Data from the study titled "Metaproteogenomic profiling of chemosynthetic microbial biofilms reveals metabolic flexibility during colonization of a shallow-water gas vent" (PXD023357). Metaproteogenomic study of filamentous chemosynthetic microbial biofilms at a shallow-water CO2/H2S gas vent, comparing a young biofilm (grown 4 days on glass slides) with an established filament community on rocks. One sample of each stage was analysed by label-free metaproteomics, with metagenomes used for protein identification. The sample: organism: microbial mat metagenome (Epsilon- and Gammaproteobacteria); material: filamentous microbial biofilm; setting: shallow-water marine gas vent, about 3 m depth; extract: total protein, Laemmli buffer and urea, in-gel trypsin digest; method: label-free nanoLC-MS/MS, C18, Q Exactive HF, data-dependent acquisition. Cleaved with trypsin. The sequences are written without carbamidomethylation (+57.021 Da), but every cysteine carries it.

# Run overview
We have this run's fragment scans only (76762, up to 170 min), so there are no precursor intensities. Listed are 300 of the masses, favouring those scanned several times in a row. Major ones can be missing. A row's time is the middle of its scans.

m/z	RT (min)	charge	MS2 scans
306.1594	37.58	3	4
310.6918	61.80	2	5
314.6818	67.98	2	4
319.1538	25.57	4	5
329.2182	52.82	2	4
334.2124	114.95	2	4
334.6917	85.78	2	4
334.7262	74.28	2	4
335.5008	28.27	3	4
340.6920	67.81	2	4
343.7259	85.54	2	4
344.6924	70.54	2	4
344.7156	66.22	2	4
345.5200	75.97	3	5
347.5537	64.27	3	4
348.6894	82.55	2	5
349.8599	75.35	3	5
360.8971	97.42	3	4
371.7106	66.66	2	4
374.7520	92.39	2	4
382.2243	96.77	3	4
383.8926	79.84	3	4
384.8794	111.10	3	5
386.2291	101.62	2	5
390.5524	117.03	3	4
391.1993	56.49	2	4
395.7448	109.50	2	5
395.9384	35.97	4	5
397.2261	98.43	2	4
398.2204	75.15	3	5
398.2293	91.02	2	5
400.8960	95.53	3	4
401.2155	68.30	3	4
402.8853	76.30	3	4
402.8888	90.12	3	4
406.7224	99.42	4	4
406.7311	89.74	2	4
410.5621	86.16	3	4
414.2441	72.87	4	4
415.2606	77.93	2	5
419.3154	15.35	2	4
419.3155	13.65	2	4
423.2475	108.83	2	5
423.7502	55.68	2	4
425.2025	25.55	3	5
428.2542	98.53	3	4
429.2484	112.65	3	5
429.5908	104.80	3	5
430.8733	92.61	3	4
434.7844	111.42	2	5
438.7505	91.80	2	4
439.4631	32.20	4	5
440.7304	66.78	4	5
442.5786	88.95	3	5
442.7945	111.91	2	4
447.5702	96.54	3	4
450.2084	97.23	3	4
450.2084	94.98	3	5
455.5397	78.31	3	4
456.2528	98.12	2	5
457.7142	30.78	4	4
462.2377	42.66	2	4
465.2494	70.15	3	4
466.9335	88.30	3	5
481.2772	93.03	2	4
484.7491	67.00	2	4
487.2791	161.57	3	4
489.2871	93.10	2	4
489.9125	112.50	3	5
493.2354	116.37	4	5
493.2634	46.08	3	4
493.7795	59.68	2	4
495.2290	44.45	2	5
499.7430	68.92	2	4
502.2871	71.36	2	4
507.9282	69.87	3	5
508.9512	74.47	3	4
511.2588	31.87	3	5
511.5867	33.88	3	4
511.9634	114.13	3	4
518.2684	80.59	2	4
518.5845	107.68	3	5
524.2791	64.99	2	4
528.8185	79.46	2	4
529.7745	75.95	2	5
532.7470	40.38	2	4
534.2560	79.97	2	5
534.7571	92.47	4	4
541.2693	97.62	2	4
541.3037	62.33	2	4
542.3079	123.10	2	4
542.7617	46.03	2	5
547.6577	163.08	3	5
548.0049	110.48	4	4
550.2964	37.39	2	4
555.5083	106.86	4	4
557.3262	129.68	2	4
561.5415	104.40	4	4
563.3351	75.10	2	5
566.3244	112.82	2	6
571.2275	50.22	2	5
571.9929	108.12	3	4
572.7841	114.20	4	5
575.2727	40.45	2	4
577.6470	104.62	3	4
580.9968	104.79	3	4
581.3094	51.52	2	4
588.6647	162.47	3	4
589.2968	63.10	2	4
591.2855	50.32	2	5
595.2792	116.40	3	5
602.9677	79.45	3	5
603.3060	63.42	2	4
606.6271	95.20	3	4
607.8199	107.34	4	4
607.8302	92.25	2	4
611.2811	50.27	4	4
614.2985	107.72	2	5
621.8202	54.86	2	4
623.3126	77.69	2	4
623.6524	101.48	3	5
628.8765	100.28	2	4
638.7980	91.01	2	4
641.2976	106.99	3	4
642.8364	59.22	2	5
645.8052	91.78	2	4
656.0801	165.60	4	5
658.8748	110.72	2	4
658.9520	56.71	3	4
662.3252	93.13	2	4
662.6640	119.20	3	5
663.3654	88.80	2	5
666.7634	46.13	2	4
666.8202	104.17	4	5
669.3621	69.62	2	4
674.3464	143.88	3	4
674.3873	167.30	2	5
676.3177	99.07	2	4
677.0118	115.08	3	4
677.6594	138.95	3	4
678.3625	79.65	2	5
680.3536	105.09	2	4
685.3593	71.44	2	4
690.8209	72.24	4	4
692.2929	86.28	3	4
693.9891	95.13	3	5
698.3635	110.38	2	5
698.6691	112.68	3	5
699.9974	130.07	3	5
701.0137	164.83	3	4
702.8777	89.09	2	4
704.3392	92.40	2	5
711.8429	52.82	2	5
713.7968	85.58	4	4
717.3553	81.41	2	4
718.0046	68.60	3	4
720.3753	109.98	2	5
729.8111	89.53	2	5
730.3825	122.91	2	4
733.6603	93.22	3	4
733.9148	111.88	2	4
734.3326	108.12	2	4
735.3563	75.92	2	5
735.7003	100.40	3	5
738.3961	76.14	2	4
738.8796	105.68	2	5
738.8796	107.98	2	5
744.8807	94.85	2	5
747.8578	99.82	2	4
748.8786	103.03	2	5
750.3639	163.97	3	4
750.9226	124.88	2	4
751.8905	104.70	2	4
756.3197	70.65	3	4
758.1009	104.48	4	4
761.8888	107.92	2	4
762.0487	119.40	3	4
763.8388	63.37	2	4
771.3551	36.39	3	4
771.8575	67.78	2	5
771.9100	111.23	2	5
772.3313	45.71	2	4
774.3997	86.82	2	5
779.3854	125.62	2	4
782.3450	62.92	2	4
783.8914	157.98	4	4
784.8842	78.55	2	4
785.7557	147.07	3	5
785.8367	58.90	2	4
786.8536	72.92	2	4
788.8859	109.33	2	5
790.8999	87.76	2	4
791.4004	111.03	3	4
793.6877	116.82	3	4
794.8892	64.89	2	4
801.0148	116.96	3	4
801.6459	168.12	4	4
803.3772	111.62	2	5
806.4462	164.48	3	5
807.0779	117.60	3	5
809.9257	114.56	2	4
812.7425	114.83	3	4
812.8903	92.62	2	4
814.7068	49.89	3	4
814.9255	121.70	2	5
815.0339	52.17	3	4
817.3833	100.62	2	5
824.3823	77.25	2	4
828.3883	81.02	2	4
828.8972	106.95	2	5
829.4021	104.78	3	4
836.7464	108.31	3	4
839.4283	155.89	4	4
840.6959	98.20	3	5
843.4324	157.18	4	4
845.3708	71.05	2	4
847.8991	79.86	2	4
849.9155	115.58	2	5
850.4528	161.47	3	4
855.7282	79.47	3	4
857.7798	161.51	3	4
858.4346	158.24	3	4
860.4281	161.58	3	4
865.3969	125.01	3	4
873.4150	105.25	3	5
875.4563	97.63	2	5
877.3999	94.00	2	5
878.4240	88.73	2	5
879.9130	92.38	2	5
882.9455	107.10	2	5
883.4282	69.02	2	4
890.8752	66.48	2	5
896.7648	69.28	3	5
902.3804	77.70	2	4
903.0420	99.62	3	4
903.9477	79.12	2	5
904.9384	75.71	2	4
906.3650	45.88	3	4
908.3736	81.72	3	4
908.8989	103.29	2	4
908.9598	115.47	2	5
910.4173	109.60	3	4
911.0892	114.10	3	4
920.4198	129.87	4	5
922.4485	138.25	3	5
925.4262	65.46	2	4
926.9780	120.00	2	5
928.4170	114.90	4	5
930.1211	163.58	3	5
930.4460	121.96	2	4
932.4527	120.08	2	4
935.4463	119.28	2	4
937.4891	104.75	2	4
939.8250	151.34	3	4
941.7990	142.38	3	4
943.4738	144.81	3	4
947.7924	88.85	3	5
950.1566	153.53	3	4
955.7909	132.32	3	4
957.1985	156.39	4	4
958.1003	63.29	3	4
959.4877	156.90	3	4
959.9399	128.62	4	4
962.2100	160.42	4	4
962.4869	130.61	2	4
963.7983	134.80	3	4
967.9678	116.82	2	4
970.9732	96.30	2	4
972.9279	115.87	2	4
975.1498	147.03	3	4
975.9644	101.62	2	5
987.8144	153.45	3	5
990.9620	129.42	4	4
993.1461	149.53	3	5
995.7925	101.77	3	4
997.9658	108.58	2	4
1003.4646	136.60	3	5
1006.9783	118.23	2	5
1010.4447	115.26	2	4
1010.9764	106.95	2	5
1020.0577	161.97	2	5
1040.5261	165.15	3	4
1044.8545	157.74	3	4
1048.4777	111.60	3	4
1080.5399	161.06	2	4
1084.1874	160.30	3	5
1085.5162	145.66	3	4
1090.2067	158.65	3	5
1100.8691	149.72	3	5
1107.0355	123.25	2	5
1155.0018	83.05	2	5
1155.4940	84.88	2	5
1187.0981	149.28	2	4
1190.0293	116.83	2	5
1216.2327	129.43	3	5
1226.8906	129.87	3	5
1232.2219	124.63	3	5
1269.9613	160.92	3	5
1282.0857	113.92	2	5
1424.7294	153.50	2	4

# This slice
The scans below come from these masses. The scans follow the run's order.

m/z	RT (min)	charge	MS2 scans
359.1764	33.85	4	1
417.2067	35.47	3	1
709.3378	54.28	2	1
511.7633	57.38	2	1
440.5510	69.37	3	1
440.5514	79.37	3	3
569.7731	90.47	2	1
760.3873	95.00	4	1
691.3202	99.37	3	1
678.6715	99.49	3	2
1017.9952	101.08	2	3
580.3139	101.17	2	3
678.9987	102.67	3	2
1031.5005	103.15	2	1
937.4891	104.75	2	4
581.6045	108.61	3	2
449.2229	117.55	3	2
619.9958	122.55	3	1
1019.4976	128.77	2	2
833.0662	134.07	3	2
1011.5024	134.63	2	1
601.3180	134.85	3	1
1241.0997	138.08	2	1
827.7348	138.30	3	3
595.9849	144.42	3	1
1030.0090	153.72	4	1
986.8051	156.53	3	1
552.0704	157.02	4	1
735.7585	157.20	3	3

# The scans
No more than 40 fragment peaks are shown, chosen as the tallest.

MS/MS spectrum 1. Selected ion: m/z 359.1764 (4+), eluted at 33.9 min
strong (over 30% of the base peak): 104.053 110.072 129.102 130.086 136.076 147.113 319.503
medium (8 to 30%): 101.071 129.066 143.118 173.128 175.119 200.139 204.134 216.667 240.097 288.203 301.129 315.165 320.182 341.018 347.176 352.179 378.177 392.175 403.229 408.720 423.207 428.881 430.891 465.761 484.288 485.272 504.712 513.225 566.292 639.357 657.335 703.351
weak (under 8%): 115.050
Candidates: {"MEQDKYHQNLK": 0.90}
Matched peaks: y1 147.113, y5 639.357, y5++ 320.182, y7++ 465.761, y1-H2O 129.102, y1-NH3 130.086, y4-H2O 484.288, y4-NH3 485.272, imm. Q 101.071, imm. M 104.053, imm. H 110.072, imm. Y 136.076

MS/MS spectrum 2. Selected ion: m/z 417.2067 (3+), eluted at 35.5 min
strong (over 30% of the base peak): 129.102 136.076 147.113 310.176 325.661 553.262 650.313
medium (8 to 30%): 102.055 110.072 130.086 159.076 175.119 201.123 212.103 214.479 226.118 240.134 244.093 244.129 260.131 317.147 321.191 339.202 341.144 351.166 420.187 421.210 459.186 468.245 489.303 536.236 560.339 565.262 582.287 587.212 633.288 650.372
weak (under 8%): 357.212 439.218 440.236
Candidates: {"EKVENPNEYK": 0.99}
Matched peaks: y1 147.113, y2 310.176, y3 439.218, y4 553.262, y5 650.313, y5++ 325.661, b3 357.212, y1-H2O 129.102, y1-NH3 130.086, y3-H2O 421.210, y4-NH3 536.236, y5-NH3 633.288, y5-NH3++ 317.147, b2-H2O 240.134, b3-H2O 339.202, b4-H2O 468.245, b5-H2O 582.287, a1 102.055, internal-NP 212.103, internal-EN 244.093, internal-ENP 341.144, imm. Y 136.076

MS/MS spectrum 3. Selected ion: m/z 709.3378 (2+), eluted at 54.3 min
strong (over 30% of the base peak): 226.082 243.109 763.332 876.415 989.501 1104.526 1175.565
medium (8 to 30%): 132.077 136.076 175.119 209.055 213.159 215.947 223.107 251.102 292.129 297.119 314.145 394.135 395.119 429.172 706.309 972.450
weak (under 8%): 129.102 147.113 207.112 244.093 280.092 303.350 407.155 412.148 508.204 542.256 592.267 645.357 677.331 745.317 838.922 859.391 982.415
Candidates: {"NQADLLGNSNSER": 0.99}
Matched peaks: y1 175.119, y5 592.267, y6 706.309, y7 763.332, y8 876.415, y9 989.501, y10 1104.526, y11 1175.565, b2 243.109, b3 314.145, b4 429.172, b5 542.256, y7-H2O 745.317, y8-NH3 859.391, b2-NH3 226.082, b3-NH3 297.119, b4-NH3 412.148

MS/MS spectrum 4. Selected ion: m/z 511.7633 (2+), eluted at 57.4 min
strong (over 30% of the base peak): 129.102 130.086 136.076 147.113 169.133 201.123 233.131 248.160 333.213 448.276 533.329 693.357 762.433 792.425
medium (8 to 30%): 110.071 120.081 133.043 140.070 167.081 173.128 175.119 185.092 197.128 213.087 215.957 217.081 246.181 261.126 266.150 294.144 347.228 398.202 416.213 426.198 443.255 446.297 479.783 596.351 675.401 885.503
Candidates: {"ETVCSLSVK": 0.99}
Matched peaks: y1 147.113, y2 246.181, y3 333.213, y4 446.297, y5 533.329, y6 693.357, y7 792.425, y1-H2O 129.102, y1-NH3 130.086, b2-H2O 213.087, imm. C(cam) 133.043

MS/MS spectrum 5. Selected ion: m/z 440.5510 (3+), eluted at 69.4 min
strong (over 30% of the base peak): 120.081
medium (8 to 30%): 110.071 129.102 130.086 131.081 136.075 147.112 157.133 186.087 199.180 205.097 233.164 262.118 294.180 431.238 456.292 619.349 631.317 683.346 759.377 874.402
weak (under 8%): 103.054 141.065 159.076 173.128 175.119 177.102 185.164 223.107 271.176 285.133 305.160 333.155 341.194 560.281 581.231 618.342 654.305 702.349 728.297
Candidates: {"FGGAIDGAAEHFK": 0.99}
Matched peaks: y1 147.112, y2 294.180, y3 431.238, y4 560.281, y5 631.317, y6 702.349, y7 759.377, y8 874.402, b2 205.097, b3 262.118, b4 333.155, y1-H2O 129.102, y1-NH3 130.086, a2 177.102, a4 305.160, internal-GGA 186.087, internal-HF 285.133, imm. H 110.071, imm. F 120.081

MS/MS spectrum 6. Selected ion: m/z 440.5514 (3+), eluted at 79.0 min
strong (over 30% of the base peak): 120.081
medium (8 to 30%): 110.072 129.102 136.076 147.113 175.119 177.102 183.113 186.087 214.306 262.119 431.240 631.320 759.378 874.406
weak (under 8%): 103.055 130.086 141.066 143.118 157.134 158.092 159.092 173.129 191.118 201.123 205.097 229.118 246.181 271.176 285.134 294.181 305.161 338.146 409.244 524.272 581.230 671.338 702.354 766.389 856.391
The same precursor as scan 5, but 10 min later. Shared peaks include that scan's b3, y1, y2, y3, y5, y6, y7 and y8.
Candidates: {"FGGAIDGAAEHFK": 0.99}
Matched peaks: y1 147.113, y2 294.181, y3 431.240, y5 631.320, y6 702.354, y7 759.378, y8 874.406, b2 205.097, b3 262.119, y1-H2O 129.102, y1-NH3 130.086, y8-H2O 856.391, a2 177.102, internal-GGA 186.087, internal-ID-CO 201.123, internal-ID 229.118, internal-HF 285.134, internal-AEH 338.146, imm. H 110.072, imm. F 120.081

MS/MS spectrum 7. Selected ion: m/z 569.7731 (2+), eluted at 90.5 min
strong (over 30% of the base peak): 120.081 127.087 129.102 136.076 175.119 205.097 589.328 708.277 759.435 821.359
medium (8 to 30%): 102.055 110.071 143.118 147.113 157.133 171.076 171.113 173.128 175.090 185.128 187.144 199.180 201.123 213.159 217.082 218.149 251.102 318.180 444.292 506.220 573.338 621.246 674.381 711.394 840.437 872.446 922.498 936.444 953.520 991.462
Candidates: {"FGLLSDESDR": 0.99}
Matched peaks: y1 175.119, y4 506.220, y5 621.246, y6 708.277, y7 821.359, y9 991.462, b2 205.097, b3 318.180, internal-GL-CO 143.118, internal-GL 171.113, internal-LS-CO 173.128, internal-LS 201.123, internal-ES 217.082, imm. E 102.055, imm. F 120.081

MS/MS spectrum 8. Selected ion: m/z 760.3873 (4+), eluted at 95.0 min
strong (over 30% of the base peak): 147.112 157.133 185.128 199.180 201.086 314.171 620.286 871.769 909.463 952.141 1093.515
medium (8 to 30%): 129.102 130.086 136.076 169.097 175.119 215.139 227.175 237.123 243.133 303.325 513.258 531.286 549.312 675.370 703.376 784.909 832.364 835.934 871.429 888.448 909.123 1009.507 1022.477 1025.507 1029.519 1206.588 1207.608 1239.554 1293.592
Candidates: {"AIEIAEEHKNSFTYGPLIHNKDEINR": 0.90}
Matched peaks: y1 175.119, y4 531.286, y7 888.448, y8 1025.507, y8++ 513.258, y12++ 703.376, y13++ 784.909, y17++ 1009.507, y20++ 1206.588, y22+++ 871.429, y23+++ 909.123, y24+++ 952.141, b2 185.128, b3 314.171, a2 157.133, internal-LI-CO 199.180, internal-AE 201.086, internal-IE-CO 215.139, internal-LI 227.175, internal-IE 243.133, imm. Y 136.076, y22+++ iso1 871.769, y23+++ iso1 909.463

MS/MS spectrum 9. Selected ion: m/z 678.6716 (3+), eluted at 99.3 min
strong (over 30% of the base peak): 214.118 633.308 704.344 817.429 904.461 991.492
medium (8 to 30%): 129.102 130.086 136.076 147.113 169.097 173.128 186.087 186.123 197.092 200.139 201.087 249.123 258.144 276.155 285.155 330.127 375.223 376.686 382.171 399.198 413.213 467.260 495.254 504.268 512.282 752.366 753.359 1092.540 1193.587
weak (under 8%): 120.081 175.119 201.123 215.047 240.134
Candidates: {"VNANIGNSATTSSIAEEVEK": 0.99}
Matched peaks: y1 147.113, y2 276.155, y3 375.223, y4 504.268, y5 633.308, y6 704.344, y7 817.429, y8 904.461, y9 991.492, y10 1092.540, y11 1193.587, b2 214.118, b3 285.155, b4 399.198, b5 512.282, y1-H2O 129.102, y1-NH3 130.086, y2-H2O 258.144, b2-NH3 197.092, b4-NH3 382.171, b5-NH3 495.254, b8-H2O 752.366, a2 186.123, internal-SI-CO 173.128, internal-NA 186.087, internal-AE 201.087, internal-SI 201.123, internal-AEE 330.127, internal-NANI 413.213

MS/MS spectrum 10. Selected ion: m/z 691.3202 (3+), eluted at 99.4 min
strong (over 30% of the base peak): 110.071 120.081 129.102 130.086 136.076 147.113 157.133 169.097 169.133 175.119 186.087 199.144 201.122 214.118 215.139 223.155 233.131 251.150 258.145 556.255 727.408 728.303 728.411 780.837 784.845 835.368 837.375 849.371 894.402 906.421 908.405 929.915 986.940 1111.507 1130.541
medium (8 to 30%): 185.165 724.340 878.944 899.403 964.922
Candidates: {"VNANIGNSATTSSIAEEVEK + a calcium ion in place of two protons (+37.947 Da) (site open)": 0.40}
Matched peaks: y1 147.113, y15++ 780.837, y16++ 837.375, y17++ 894.402, y18++ 929.915, y19++ 986.940, b2 214.118, b12 1130.541, y1-H2O 129.102, y1-NH3 130.086, y2-H2O 258.145

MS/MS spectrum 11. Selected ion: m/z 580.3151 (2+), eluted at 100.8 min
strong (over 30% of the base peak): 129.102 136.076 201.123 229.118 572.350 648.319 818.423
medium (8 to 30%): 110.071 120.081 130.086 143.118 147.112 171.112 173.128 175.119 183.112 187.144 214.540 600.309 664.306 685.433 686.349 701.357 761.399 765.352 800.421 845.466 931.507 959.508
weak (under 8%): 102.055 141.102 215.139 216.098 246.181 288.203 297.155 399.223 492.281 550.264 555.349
Candidates: {"DIIGLGSEEVK": 0.99}
Matched peaks: y1 147.112, y2 246.181, y6 648.319, y7 761.399, y8 818.423, y9 931.507, b2 229.118, b4 399.223, y1-H2O 129.102, y1-NH3 130.086, y8-H2O 800.421, a2 201.123, internal-IG-CO 143.118, internal-IG 171.112, imm. E 102.055

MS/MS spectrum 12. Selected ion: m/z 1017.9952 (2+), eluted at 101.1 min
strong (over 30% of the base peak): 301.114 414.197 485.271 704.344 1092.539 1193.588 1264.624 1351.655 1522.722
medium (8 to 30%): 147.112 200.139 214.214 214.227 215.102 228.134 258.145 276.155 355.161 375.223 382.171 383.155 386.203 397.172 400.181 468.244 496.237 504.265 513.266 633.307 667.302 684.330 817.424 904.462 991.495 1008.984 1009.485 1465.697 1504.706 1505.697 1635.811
Relative to scan 9, the neutral mass is about 0.98 Da heavier. Recurring here: scan 9's y4, y5, y6, y7, y8, y9, y10 and y11. Shifted by that mass: scan 9's b2 to 215.102, b4 to 400.181, b5 to 513.266.
Candidates: {"VN[Deamidated]ANIGNSATTSSIAEEVEK": 0.98}
Matched peaks: y1 147.112, y2 276.155, y3 375.223, y4 504.265, y5 633.307, y6 704.344, y7 817.424, y8 904.462, y9 991.495, y10 1092.539, y11 1193.588, y12 1264.624, y13 1351.655, y14 1465.697, y15 1522.722, y16 1635.811, b2 215.102, b4 400.181, b5 513.266, b7 684.330, y15-H2O 1504.706, y15-NH3 1505.697, b4-H2O 382.171, b4-NH3 383.155, b5-NH3 496.237, b7-NH3 667.302, a3 258.145, a5 485.271, parent-H2O++ 1008.984, parent-NH3++ 1009.485, internal-NI-CO 200.139, internal-NI 228.134, internal-N[Deamidated]AN 301.114, internal-N[Deamidated]ANI 414.197

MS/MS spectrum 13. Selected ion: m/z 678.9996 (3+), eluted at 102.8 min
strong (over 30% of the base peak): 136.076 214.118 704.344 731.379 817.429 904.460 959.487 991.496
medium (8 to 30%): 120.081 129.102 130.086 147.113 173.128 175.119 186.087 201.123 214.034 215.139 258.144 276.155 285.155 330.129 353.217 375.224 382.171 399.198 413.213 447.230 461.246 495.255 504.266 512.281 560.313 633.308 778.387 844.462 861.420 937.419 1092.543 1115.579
Same neutral mass as scan 12, in a different charge state, but 2 min later. A modification may sit on another residue here, which would move the fragments between the two sites. Recurring here: that scan's y3, y4, y5, y6, y7, y8, y9 and y10.
Candidates: {"VNANIGN[Deamidated]SATTSSIAEEVEK": 0.90}
Matched peaks: y1 147.113, y2 276.155, y3 375.224, y4 504.266, y5 633.308, y6 704.344, y7 817.429, y8 904.460, y9 991.496, y10 1092.543, b2 214.118, b3 285.155, b4 399.198, b5 512.281, y1-H2O 129.102, y1-NH3 130.086, y2-H2O 258.144, b4-NH3 382.171, b5-NH3 495.255, internal-SI-CO 173.128, internal-NA 186.087, internal-SI 201.123, internal-AEE 330.129, internal-NANI 413.213

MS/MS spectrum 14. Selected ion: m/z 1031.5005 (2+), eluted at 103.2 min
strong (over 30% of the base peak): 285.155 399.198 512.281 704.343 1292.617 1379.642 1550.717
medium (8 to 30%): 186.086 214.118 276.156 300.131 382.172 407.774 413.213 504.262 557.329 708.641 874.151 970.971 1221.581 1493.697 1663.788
Candidates: {"VNANIGNSATTSS[Formyl]IAEEVEK": 0.25, "VNANIGNSATTS[Formyl]SIAEEVEK": 0.25, "VNANIGNSAT[Formyl]TSSIAEEVEK": 0.20, "VNANIGNSATT[Formyl]SSIAEEVEK": 0.20}
The fragments leave the site open.
Matched peaks for the first candidate: y2 276.156, y4 504.262, y6 704.343, y11 1221.581, y12 1292.617, y13 1379.642, y14 1493.697, y15 1550.717, y16 1663.788, b2 214.118, b3 285.155, b4 399.198, b5 512.281, b4-NH3 382.172, internal-NA 186.086, internal-NAN 300.131, internal-NANI 413.213

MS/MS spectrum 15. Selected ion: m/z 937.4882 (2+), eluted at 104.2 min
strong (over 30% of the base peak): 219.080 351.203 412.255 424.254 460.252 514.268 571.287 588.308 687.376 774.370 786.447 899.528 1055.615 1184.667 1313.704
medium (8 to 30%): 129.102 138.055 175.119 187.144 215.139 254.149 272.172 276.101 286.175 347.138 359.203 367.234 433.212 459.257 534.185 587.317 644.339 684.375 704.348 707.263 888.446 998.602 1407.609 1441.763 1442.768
Candidates: no peptide assigned

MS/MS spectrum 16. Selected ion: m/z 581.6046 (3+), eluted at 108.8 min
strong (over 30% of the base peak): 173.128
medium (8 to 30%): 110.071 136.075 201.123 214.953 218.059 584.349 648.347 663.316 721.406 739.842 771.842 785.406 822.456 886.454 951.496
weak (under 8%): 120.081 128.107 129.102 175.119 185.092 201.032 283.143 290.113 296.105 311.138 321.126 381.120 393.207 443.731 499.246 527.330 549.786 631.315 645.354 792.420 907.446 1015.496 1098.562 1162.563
Candidates: {"SLGCYFETHGGVM[Oxidation]IR": 0.99}
Matched peaks: y1 175.119, y6 648.347, y7 785.406, y7++ 393.207, y8 886.454, y8++ 443.731, y9 1015.496, y10 1162.563, y11++ 663.316, y13++ 771.842, b2 201.123, y5-CH4SO 527.330, y6-CH4SO 584.349, y6-NH3 631.315, y7-CH4SO 721.406, y8-CH4SO 822.456, y9-CH4SO 951.496, y9-H2O++ 499.246, y10-CH4SO 1098.562, y13-CH4SO++ 739.842, a2 173.128, internal-GC 218.059, internal-YF-CO 283.143, internal-YF 311.138, internal-GCY 381.120, imm. H 110.071, imm. F 120.081, imm. Y 136.075

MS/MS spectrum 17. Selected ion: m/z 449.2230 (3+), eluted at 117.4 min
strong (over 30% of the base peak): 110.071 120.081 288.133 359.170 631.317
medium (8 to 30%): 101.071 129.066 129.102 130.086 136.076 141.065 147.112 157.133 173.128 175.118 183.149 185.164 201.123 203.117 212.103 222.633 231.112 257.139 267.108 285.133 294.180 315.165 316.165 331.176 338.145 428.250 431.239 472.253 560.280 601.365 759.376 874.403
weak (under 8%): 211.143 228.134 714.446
Against scan 6, the neutral mass is about 26.01 Da heavier. Recurring here: that scan's y1, y2, y3, y5, y7 and y8. Moved by the same mass: that scan's b2 to 231.112, b3 to 288.133.
Candidates: {"[Delta:H(2)C(2)]-FGGAIDGAAEHFK": 0.90}
Matched peaks: y1 147.112, y2 294.180, y3 431.239, y4 560.280, y5 631.317, y5++ 316.165, y7 759.376, y8 874.403, b2 231.112, b3 288.133, b4 359.170, b5 472.253, y1-H2O 129.102, y1-NH3 130.086, a2 203.117, a4 331.176, internal-GA-CO 101.071, internal-GA 129.066, internal-HF-CO 257.139, internal-EH 267.108, internal-HF 285.133, internal-AEH 338.145, imm. H 110.071, imm. F 120.081

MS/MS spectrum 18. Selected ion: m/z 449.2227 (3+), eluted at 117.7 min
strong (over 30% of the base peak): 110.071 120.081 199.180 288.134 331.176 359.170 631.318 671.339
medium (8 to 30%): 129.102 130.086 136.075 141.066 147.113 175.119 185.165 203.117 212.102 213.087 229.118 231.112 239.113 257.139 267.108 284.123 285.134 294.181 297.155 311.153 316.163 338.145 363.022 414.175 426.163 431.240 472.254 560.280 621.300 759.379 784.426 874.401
Same precursor as scan 17 and at about the same time. The peaks in common include that scan's y1, y2, y3, y4, y5, y5++, y7 and y8.
Candidates: {"[Delta:H(2)C(2)]-FGGAIDGAAEHFK": 0.90}
Matched peaks: y1 147.113, y2 294.181, y3 431.240, y4 560.280, y5 631.318, y5++ 316.163, y7 759.379, y8 874.401, b2 231.112, b3 288.134, b4 359.170, b5 472.254, y1-H2O 129.102, y1-NH3 130.086, a2 203.117, a4 331.176, internal-ID 229.118, internal-EH-CO 239.113, internal-HF-CO 257.139, internal-EH 267.108, internal-HF 285.134, internal-AEH 338.145, internal-EHF 414.175, imm. H 110.071, imm. F 120.081

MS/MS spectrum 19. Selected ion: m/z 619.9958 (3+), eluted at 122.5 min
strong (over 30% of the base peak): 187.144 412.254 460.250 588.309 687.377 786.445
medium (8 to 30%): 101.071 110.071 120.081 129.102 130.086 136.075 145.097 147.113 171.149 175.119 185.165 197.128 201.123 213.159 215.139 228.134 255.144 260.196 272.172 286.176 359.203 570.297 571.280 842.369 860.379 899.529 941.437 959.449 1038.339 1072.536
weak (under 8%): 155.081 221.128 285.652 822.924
Candidates: unknown

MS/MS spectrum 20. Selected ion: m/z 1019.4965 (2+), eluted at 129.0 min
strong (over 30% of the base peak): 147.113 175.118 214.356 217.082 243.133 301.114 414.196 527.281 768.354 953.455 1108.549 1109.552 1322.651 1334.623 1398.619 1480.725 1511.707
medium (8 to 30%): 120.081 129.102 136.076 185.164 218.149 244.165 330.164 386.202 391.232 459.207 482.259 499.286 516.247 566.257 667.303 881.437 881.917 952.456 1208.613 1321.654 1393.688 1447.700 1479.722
Candidates: {"GENILICEDIITTGGSAM[Oxidation]K": 0.99}
Matched peaks: y1 147.113, y6 566.257, y7 667.303, y8 768.354, y9 881.437, y11 1109.552, y13 1398.619, y14 1511.707, b3 301.114, b4 414.196, b5 527.281, y1-H2O 129.102, y13-CH4SO 1334.623, y14-CH4SO 1447.700, a4 386.202, a5 499.286, internal-LICE 516.247

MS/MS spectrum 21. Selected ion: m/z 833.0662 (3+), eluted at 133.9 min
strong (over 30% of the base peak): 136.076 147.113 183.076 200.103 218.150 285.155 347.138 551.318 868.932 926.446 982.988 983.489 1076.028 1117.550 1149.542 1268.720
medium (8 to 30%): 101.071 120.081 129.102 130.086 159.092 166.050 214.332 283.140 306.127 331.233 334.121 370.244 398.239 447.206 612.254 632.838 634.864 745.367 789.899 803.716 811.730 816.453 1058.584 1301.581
Candidates: {"AQM[Oxidation]WLDASWENREEAIGYLAK": 0.99}
Matched peaks: y1 147.113, y2 218.150, y3 331.233, y5 551.318, y13++ 789.899, y15++ 868.932, y16++ 926.446, y17++ 982.988, y18++ 1076.028, y19++ 1149.542, b2 200.103, b3 347.138, y1-H2O 129.102, y1-NH3 130.086, y19-CH4SO++ 1117.550, b2-NH3 183.076, b3-CH4SO 283.140, parent-CH4SO+++ 811.730, internal-M[Oxidation]W-CO 306.127, internal-M[Oxidation]W 334.121, internal-M[Oxidation]WL 447.206, imm. Q 101.071, imm. Y 136.076, imm. W 159.092, y17++ iso1 983.489

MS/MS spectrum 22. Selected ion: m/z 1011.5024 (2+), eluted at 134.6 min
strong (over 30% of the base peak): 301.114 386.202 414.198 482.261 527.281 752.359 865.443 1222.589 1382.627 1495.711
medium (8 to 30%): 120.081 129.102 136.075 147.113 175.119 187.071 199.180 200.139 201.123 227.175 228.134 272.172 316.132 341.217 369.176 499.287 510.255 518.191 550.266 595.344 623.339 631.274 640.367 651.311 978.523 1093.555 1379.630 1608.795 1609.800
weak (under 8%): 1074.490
Relative to scan 20, this peptide measures about 15.99 Da lighter. Recurring here: scan 20's b3, b4, b5 and y1. Moved by the same mass: that scan's y6 to 550.266, y7 to 651.311, y8 to 752.359, y9 to 865.443, y11 to 1093.555.
Candidates: {"GENILICEDIITTGGSAMK": 0.99}
Matched peaks: y1 147.113, y6 550.266, y7 651.311, y8 752.359, y9 865.443, y10 978.523, y11 1093.555, y12 1222.589, y13 1382.627, y14 1495.711, y15 1608.795, b2 187.071, b3 301.114, b4 414.198, b5 527.281, b6 640.367, y1-H2O 129.102, b5-NH3 510.255, b6-NH3 623.339, a4 386.202, a5 499.287, internal-IL-CO 199.180, internal-NI-CO 200.139, internal-IL 227.175, internal-NI 228.134, internal-NIL 341.217, internal-ICED 518.191, y15 iso1 1609.800

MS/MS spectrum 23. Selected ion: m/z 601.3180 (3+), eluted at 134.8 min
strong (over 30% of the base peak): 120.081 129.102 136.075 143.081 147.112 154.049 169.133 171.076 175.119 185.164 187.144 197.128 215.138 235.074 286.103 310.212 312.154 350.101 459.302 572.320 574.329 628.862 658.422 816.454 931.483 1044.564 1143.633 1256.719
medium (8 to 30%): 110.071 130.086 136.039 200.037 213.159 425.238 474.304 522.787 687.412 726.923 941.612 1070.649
Candidates: {"SM[Oxidation]DPVIVLDEIDKVGR": 0.99}
Matched peaks: y1 175.119, y4 459.302, y5 574.329, y6 687.412, y7 816.454, y8 931.483, y9 1044.564, y9++ 522.787, y10 1143.633, y10++ 572.320, y11 1256.719, y11++ 628.862, y13++ 726.923, b2 235.074, b3 350.101, b2-CH4SO 171.076, b3-CH4SO 286.103, internal-PVI 310.212, internal-DPV 312.154, internal-DPVI 425.238

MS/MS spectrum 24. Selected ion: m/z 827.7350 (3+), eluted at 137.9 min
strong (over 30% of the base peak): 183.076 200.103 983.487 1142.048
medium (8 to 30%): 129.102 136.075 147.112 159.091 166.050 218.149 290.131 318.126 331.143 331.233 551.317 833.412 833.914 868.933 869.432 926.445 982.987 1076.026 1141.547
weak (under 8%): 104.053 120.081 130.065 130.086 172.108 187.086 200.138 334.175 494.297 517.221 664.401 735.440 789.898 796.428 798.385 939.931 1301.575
Against scan 21, the neutral mass is about 15.99 Da lighter. Recurring here: that scan's y2, y3, y5, y13++, y15++, y16++, y17++ and y18++. Moved by the same mass, divided by the ion's charge: scan 21's b3 to 331.143, y19++ to 1141.547.
Candidates: {"AQMWLDASWENREEAIGYLAK": 0.99}
Matched peaks: y1 147.112, y2 218.149, y3 331.233, y4 494.297, y5 551.317, y6 664.401, y7 735.440, y13++ 789.898, y14++ 833.412, y15++ 868.933, y16++ 926.445, y17++ 982.987, y18++ 1076.026, y19++ 1141.547, b2 200.103, b3 331.143, b4 517.221, y1-H2O 129.102, y1-NH3 130.086, y2-H2O 200.138, b2-NH3 183.076, a2 172.108, internal-MW-CO 290.131, internal-MW 318.126, internal-IGY 334.175, imm. M 104.053, imm. Y 136.075, imm. W 159.091, y14++ iso1 833.914, y15++ iso1 869.432, y17++ iso1 983.487, y19++ iso1 1142.048

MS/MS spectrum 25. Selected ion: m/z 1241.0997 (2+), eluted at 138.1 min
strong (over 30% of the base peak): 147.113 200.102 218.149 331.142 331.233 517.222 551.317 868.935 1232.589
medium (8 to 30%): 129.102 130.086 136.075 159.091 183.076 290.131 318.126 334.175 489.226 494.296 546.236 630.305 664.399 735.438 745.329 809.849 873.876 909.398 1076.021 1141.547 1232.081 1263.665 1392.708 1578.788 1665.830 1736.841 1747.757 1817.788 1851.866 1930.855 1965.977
The same neutral mass as scan 24, at another charge and at about the same time. Recurring here: scan 24's y3, y4, y5, y6, y7, y15++, y18++ and y19++.
Candidates: {"AQMWLDASWENREEAIGYLAK": 0.99}
Matched peaks: y1 147.113, y2 218.149, y3 331.233, y4 494.296, y5 551.317, y6 664.399, y7 735.438, y11 1263.665, y12 1392.708, y13 1578.788, y14 1665.830, y15 1736.841, y15++ 868.935, y16 1851.866, y18++ 1076.021, y19++ 1141.547, b2 200.102, b3 331.142, b4 517.222, b5 630.305, b6 745.329, b14++ 873.876, b15 1817.788, b15++ 909.398, b16 1930.855, y1-H2O 129.102, y1-NH3 130.086, b2-NH3 183.076, a4 489.226, parent-H2O++ 1232.081, parent-NH3++ 1232.589, internal-MW-CO 290.131, internal-MW 318.126, internal-IGY 334.175, internal-MWLD 546.236, imm. Y 136.075, imm. W 159.091

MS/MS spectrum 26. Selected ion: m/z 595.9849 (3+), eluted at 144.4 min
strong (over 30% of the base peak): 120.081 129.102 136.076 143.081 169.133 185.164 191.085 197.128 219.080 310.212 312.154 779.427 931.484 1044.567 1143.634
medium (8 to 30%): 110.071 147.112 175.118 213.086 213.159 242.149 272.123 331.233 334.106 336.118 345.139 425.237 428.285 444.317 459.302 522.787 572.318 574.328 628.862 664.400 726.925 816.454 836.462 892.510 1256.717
Compared with scan 23, this peptide measures about 16.00 Da lighter. The peaks in common include scan 23's y8, y9, y9++, y10, y10++, y11, y11++ and y13++. Shifted by that mass: scan 23's b2 to 219.080, b3 to 334.106.
Candidates: {"SMDPVIVLDEIDKVGR": 0.99}
Matched peaks: y1 175.118, y4 459.302, y5 574.328, y7 816.454, y8 931.484, y9 1044.567, y9++ 522.787, y10 1143.634, y10++ 572.318, y11 1256.717, y11++ 628.862, y13++ 726.925, b2 219.080, b3 334.106, a2 191.085, internal-PVI 310.212, internal-DPV 312.154, internal-DPVI 425.237

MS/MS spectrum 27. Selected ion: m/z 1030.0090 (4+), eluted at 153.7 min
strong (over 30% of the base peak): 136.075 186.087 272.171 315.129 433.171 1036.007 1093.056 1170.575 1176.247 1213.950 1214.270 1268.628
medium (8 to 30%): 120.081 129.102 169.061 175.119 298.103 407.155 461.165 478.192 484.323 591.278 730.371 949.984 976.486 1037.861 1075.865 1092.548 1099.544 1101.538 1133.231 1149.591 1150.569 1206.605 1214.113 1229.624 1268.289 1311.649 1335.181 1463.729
Candidates: {"ANEYIETADAIEENKELLGDAELGDLAKEELSELEPR": 0.90}
Matched peaks: y1 175.119, y2 272.171, y6 730.371, y9 1101.538, y10 1229.624, y17++ 949.984, y19++ 1036.007, y20++ 1092.548, y26++ 1463.729, y29+++ 1075.865, y30+++ 1099.544, y31+++ 1133.231, y32+++ 1176.247, y33+++ 1213.950, y34+++ 1268.289, b2 186.087, b3 315.129, b4 478.192, b5 591.278, b2-NH3 169.061, b3-NH3 298.103, b4-NH3 461.165, internal-NEY 407.155, imm. Y 136.075, y20++ iso1 1093.056, y34+++ iso1 1268.628

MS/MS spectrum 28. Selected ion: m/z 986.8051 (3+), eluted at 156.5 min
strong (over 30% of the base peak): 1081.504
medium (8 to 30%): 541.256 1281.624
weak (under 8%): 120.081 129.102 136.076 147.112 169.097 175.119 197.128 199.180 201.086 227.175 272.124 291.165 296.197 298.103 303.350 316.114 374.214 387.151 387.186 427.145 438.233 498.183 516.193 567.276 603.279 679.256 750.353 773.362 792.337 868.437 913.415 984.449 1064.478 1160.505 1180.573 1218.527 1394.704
Candidates: {"EDAEAYLGETVTDAVITVPAYFNDAQR": 0.99}
Matched peaks: y1 175.119, y3 374.214, y5 603.279, y6 750.353, y7 913.415, y8 984.449, y9 1081.504, y9++ 541.256, y10 1180.573, y11 1281.624, y12 1394.704, b3 316.114, b5 516.193, b6 679.256, b7 792.337, y9-NH3 1064.478, b3-H2O 298.103, b4-H2O 427.145, b5-H2O 498.183, b11-H2O 1160.505, internal-PA 169.097, internal-VP 197.128, internal-AE 201.086, internal-AEA 272.124, internal-DAEA 387.151, internal-GETV 387.186, imm. F 120.081, imm. Y 136.076

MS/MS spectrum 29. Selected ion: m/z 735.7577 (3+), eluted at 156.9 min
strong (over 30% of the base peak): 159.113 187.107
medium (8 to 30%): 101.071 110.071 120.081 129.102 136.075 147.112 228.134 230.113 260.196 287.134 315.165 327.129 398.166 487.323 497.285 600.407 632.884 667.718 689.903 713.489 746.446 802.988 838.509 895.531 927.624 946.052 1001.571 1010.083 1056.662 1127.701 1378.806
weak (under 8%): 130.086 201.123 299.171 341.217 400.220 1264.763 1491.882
Candidates: {"SVQTNAIINHAETIILGGLIK": 0.99}
Matched peaks: y1 147.112, y2 260.196, y5 487.323, y6 600.407, y7 713.489, y9 927.624, y10 1056.662, y11 1127.701, y12 1264.763, y12++ 632.884, y13 1378.806, y13++ 689.903, y14 1491.882, y14++ 746.446, y15++ 802.988, y16++ 838.509, y17++ 895.531, y18++ 946.052, y19++ 1010.083, b2 187.107, b3 315.165, y1-H2O 129.102, y1-NH3 130.086, y19-NH3++ 1001.571, a2 159.113, internal-VQ 228.134, internal-QT 230.113, internal-TNA 287.134, internal-NAI 299.171, internal-IIN 341.217, internal-TNAI 400.220, imm. Q 101.071, imm. H 110.071

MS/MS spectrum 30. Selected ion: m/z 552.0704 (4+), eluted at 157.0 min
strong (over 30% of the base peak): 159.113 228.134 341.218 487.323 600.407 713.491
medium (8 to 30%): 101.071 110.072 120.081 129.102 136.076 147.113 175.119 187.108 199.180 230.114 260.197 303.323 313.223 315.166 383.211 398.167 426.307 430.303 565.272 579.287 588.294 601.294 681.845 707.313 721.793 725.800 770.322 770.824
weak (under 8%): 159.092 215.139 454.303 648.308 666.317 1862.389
The same neutral mass as scan 29, in a different charge state and at about the same time. Shared peaks include scan 29's b2, b3, y1, y2, y5, y6 and y7.
Candidates: {"SVQTNAIINHAETIILGGLIK": 0.90}
Matched peaks: y1 147.113, y2 260.197, y4 430.303, y5 487.323, y6 600.407, y7 713.491, b2 187.108, b3 315.166, b6 601.294, y1-H2O 129.102, a2 159.113, internal-TI 215.139, internal-VQ 228.134, internal-QT 230.114, internal-IIN 341.218, imm. Q 101.071, imm. H 110.072

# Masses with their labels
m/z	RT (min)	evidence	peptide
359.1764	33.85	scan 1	MEQDKYHQNLK
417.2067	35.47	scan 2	EKVENPNEYK
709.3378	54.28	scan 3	NQADLLGNSNSER
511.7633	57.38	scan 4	ETVCSLSVK
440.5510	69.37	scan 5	FGGAIDGAAEHFK
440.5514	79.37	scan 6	FGGAIDGAAEHFK
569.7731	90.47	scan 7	FGLLSDESDR
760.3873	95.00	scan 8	AIEIAEEHKNSFTYGPLIHNKDEINR
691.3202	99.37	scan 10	VNANIGNSATTSSIAEEVEK + a calcium ion in place of two protons (+37.947 Da) (site open) (only a guess)
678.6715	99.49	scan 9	VNANIGNSATTSSIAEEVEK
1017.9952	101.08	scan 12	VN[Deamidated]ANIGNSATTSSIAEEVEK
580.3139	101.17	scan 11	DIIGLGSEEVK
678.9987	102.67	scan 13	VNANIGN[Deamidated]SATTSSIAEEVEK
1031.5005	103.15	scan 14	VNANIGNSATTSS[Formyl]IAEEVEK (site uncertain)
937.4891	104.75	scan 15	no label
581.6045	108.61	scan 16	SLGCYFETHGGVM[Oxidation]IR
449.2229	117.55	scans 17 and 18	[Delta:H(2)C(2)]-FGGAIDGAAEHFK
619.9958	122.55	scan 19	no label
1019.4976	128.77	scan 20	GENILICEDIITTGGSAM[Oxidation]K
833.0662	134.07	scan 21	AQM[Oxidation]WLDASWENREEAIGYLAK
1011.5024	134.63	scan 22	GENILICEDIITTGGSAMK
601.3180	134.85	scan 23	SM[Oxidation]DPVIVLDEIDKVGR
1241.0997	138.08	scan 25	AQMWLDASWENREEAIGYLAK
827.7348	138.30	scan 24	AQMWLDASWENREEAIGYLAK
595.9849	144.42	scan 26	SMDPVIVLDEIDKVGR
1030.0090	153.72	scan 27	ANEYIETADAIEENKELLGDAELGDLAKEELSELEPR
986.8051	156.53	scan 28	EDAEAYLGETVTDAVITVPAYFNDAQR
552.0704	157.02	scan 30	SVQTNAIINHAETIILGGLIK
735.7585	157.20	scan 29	SVQTNAIINHAETIILGGLIK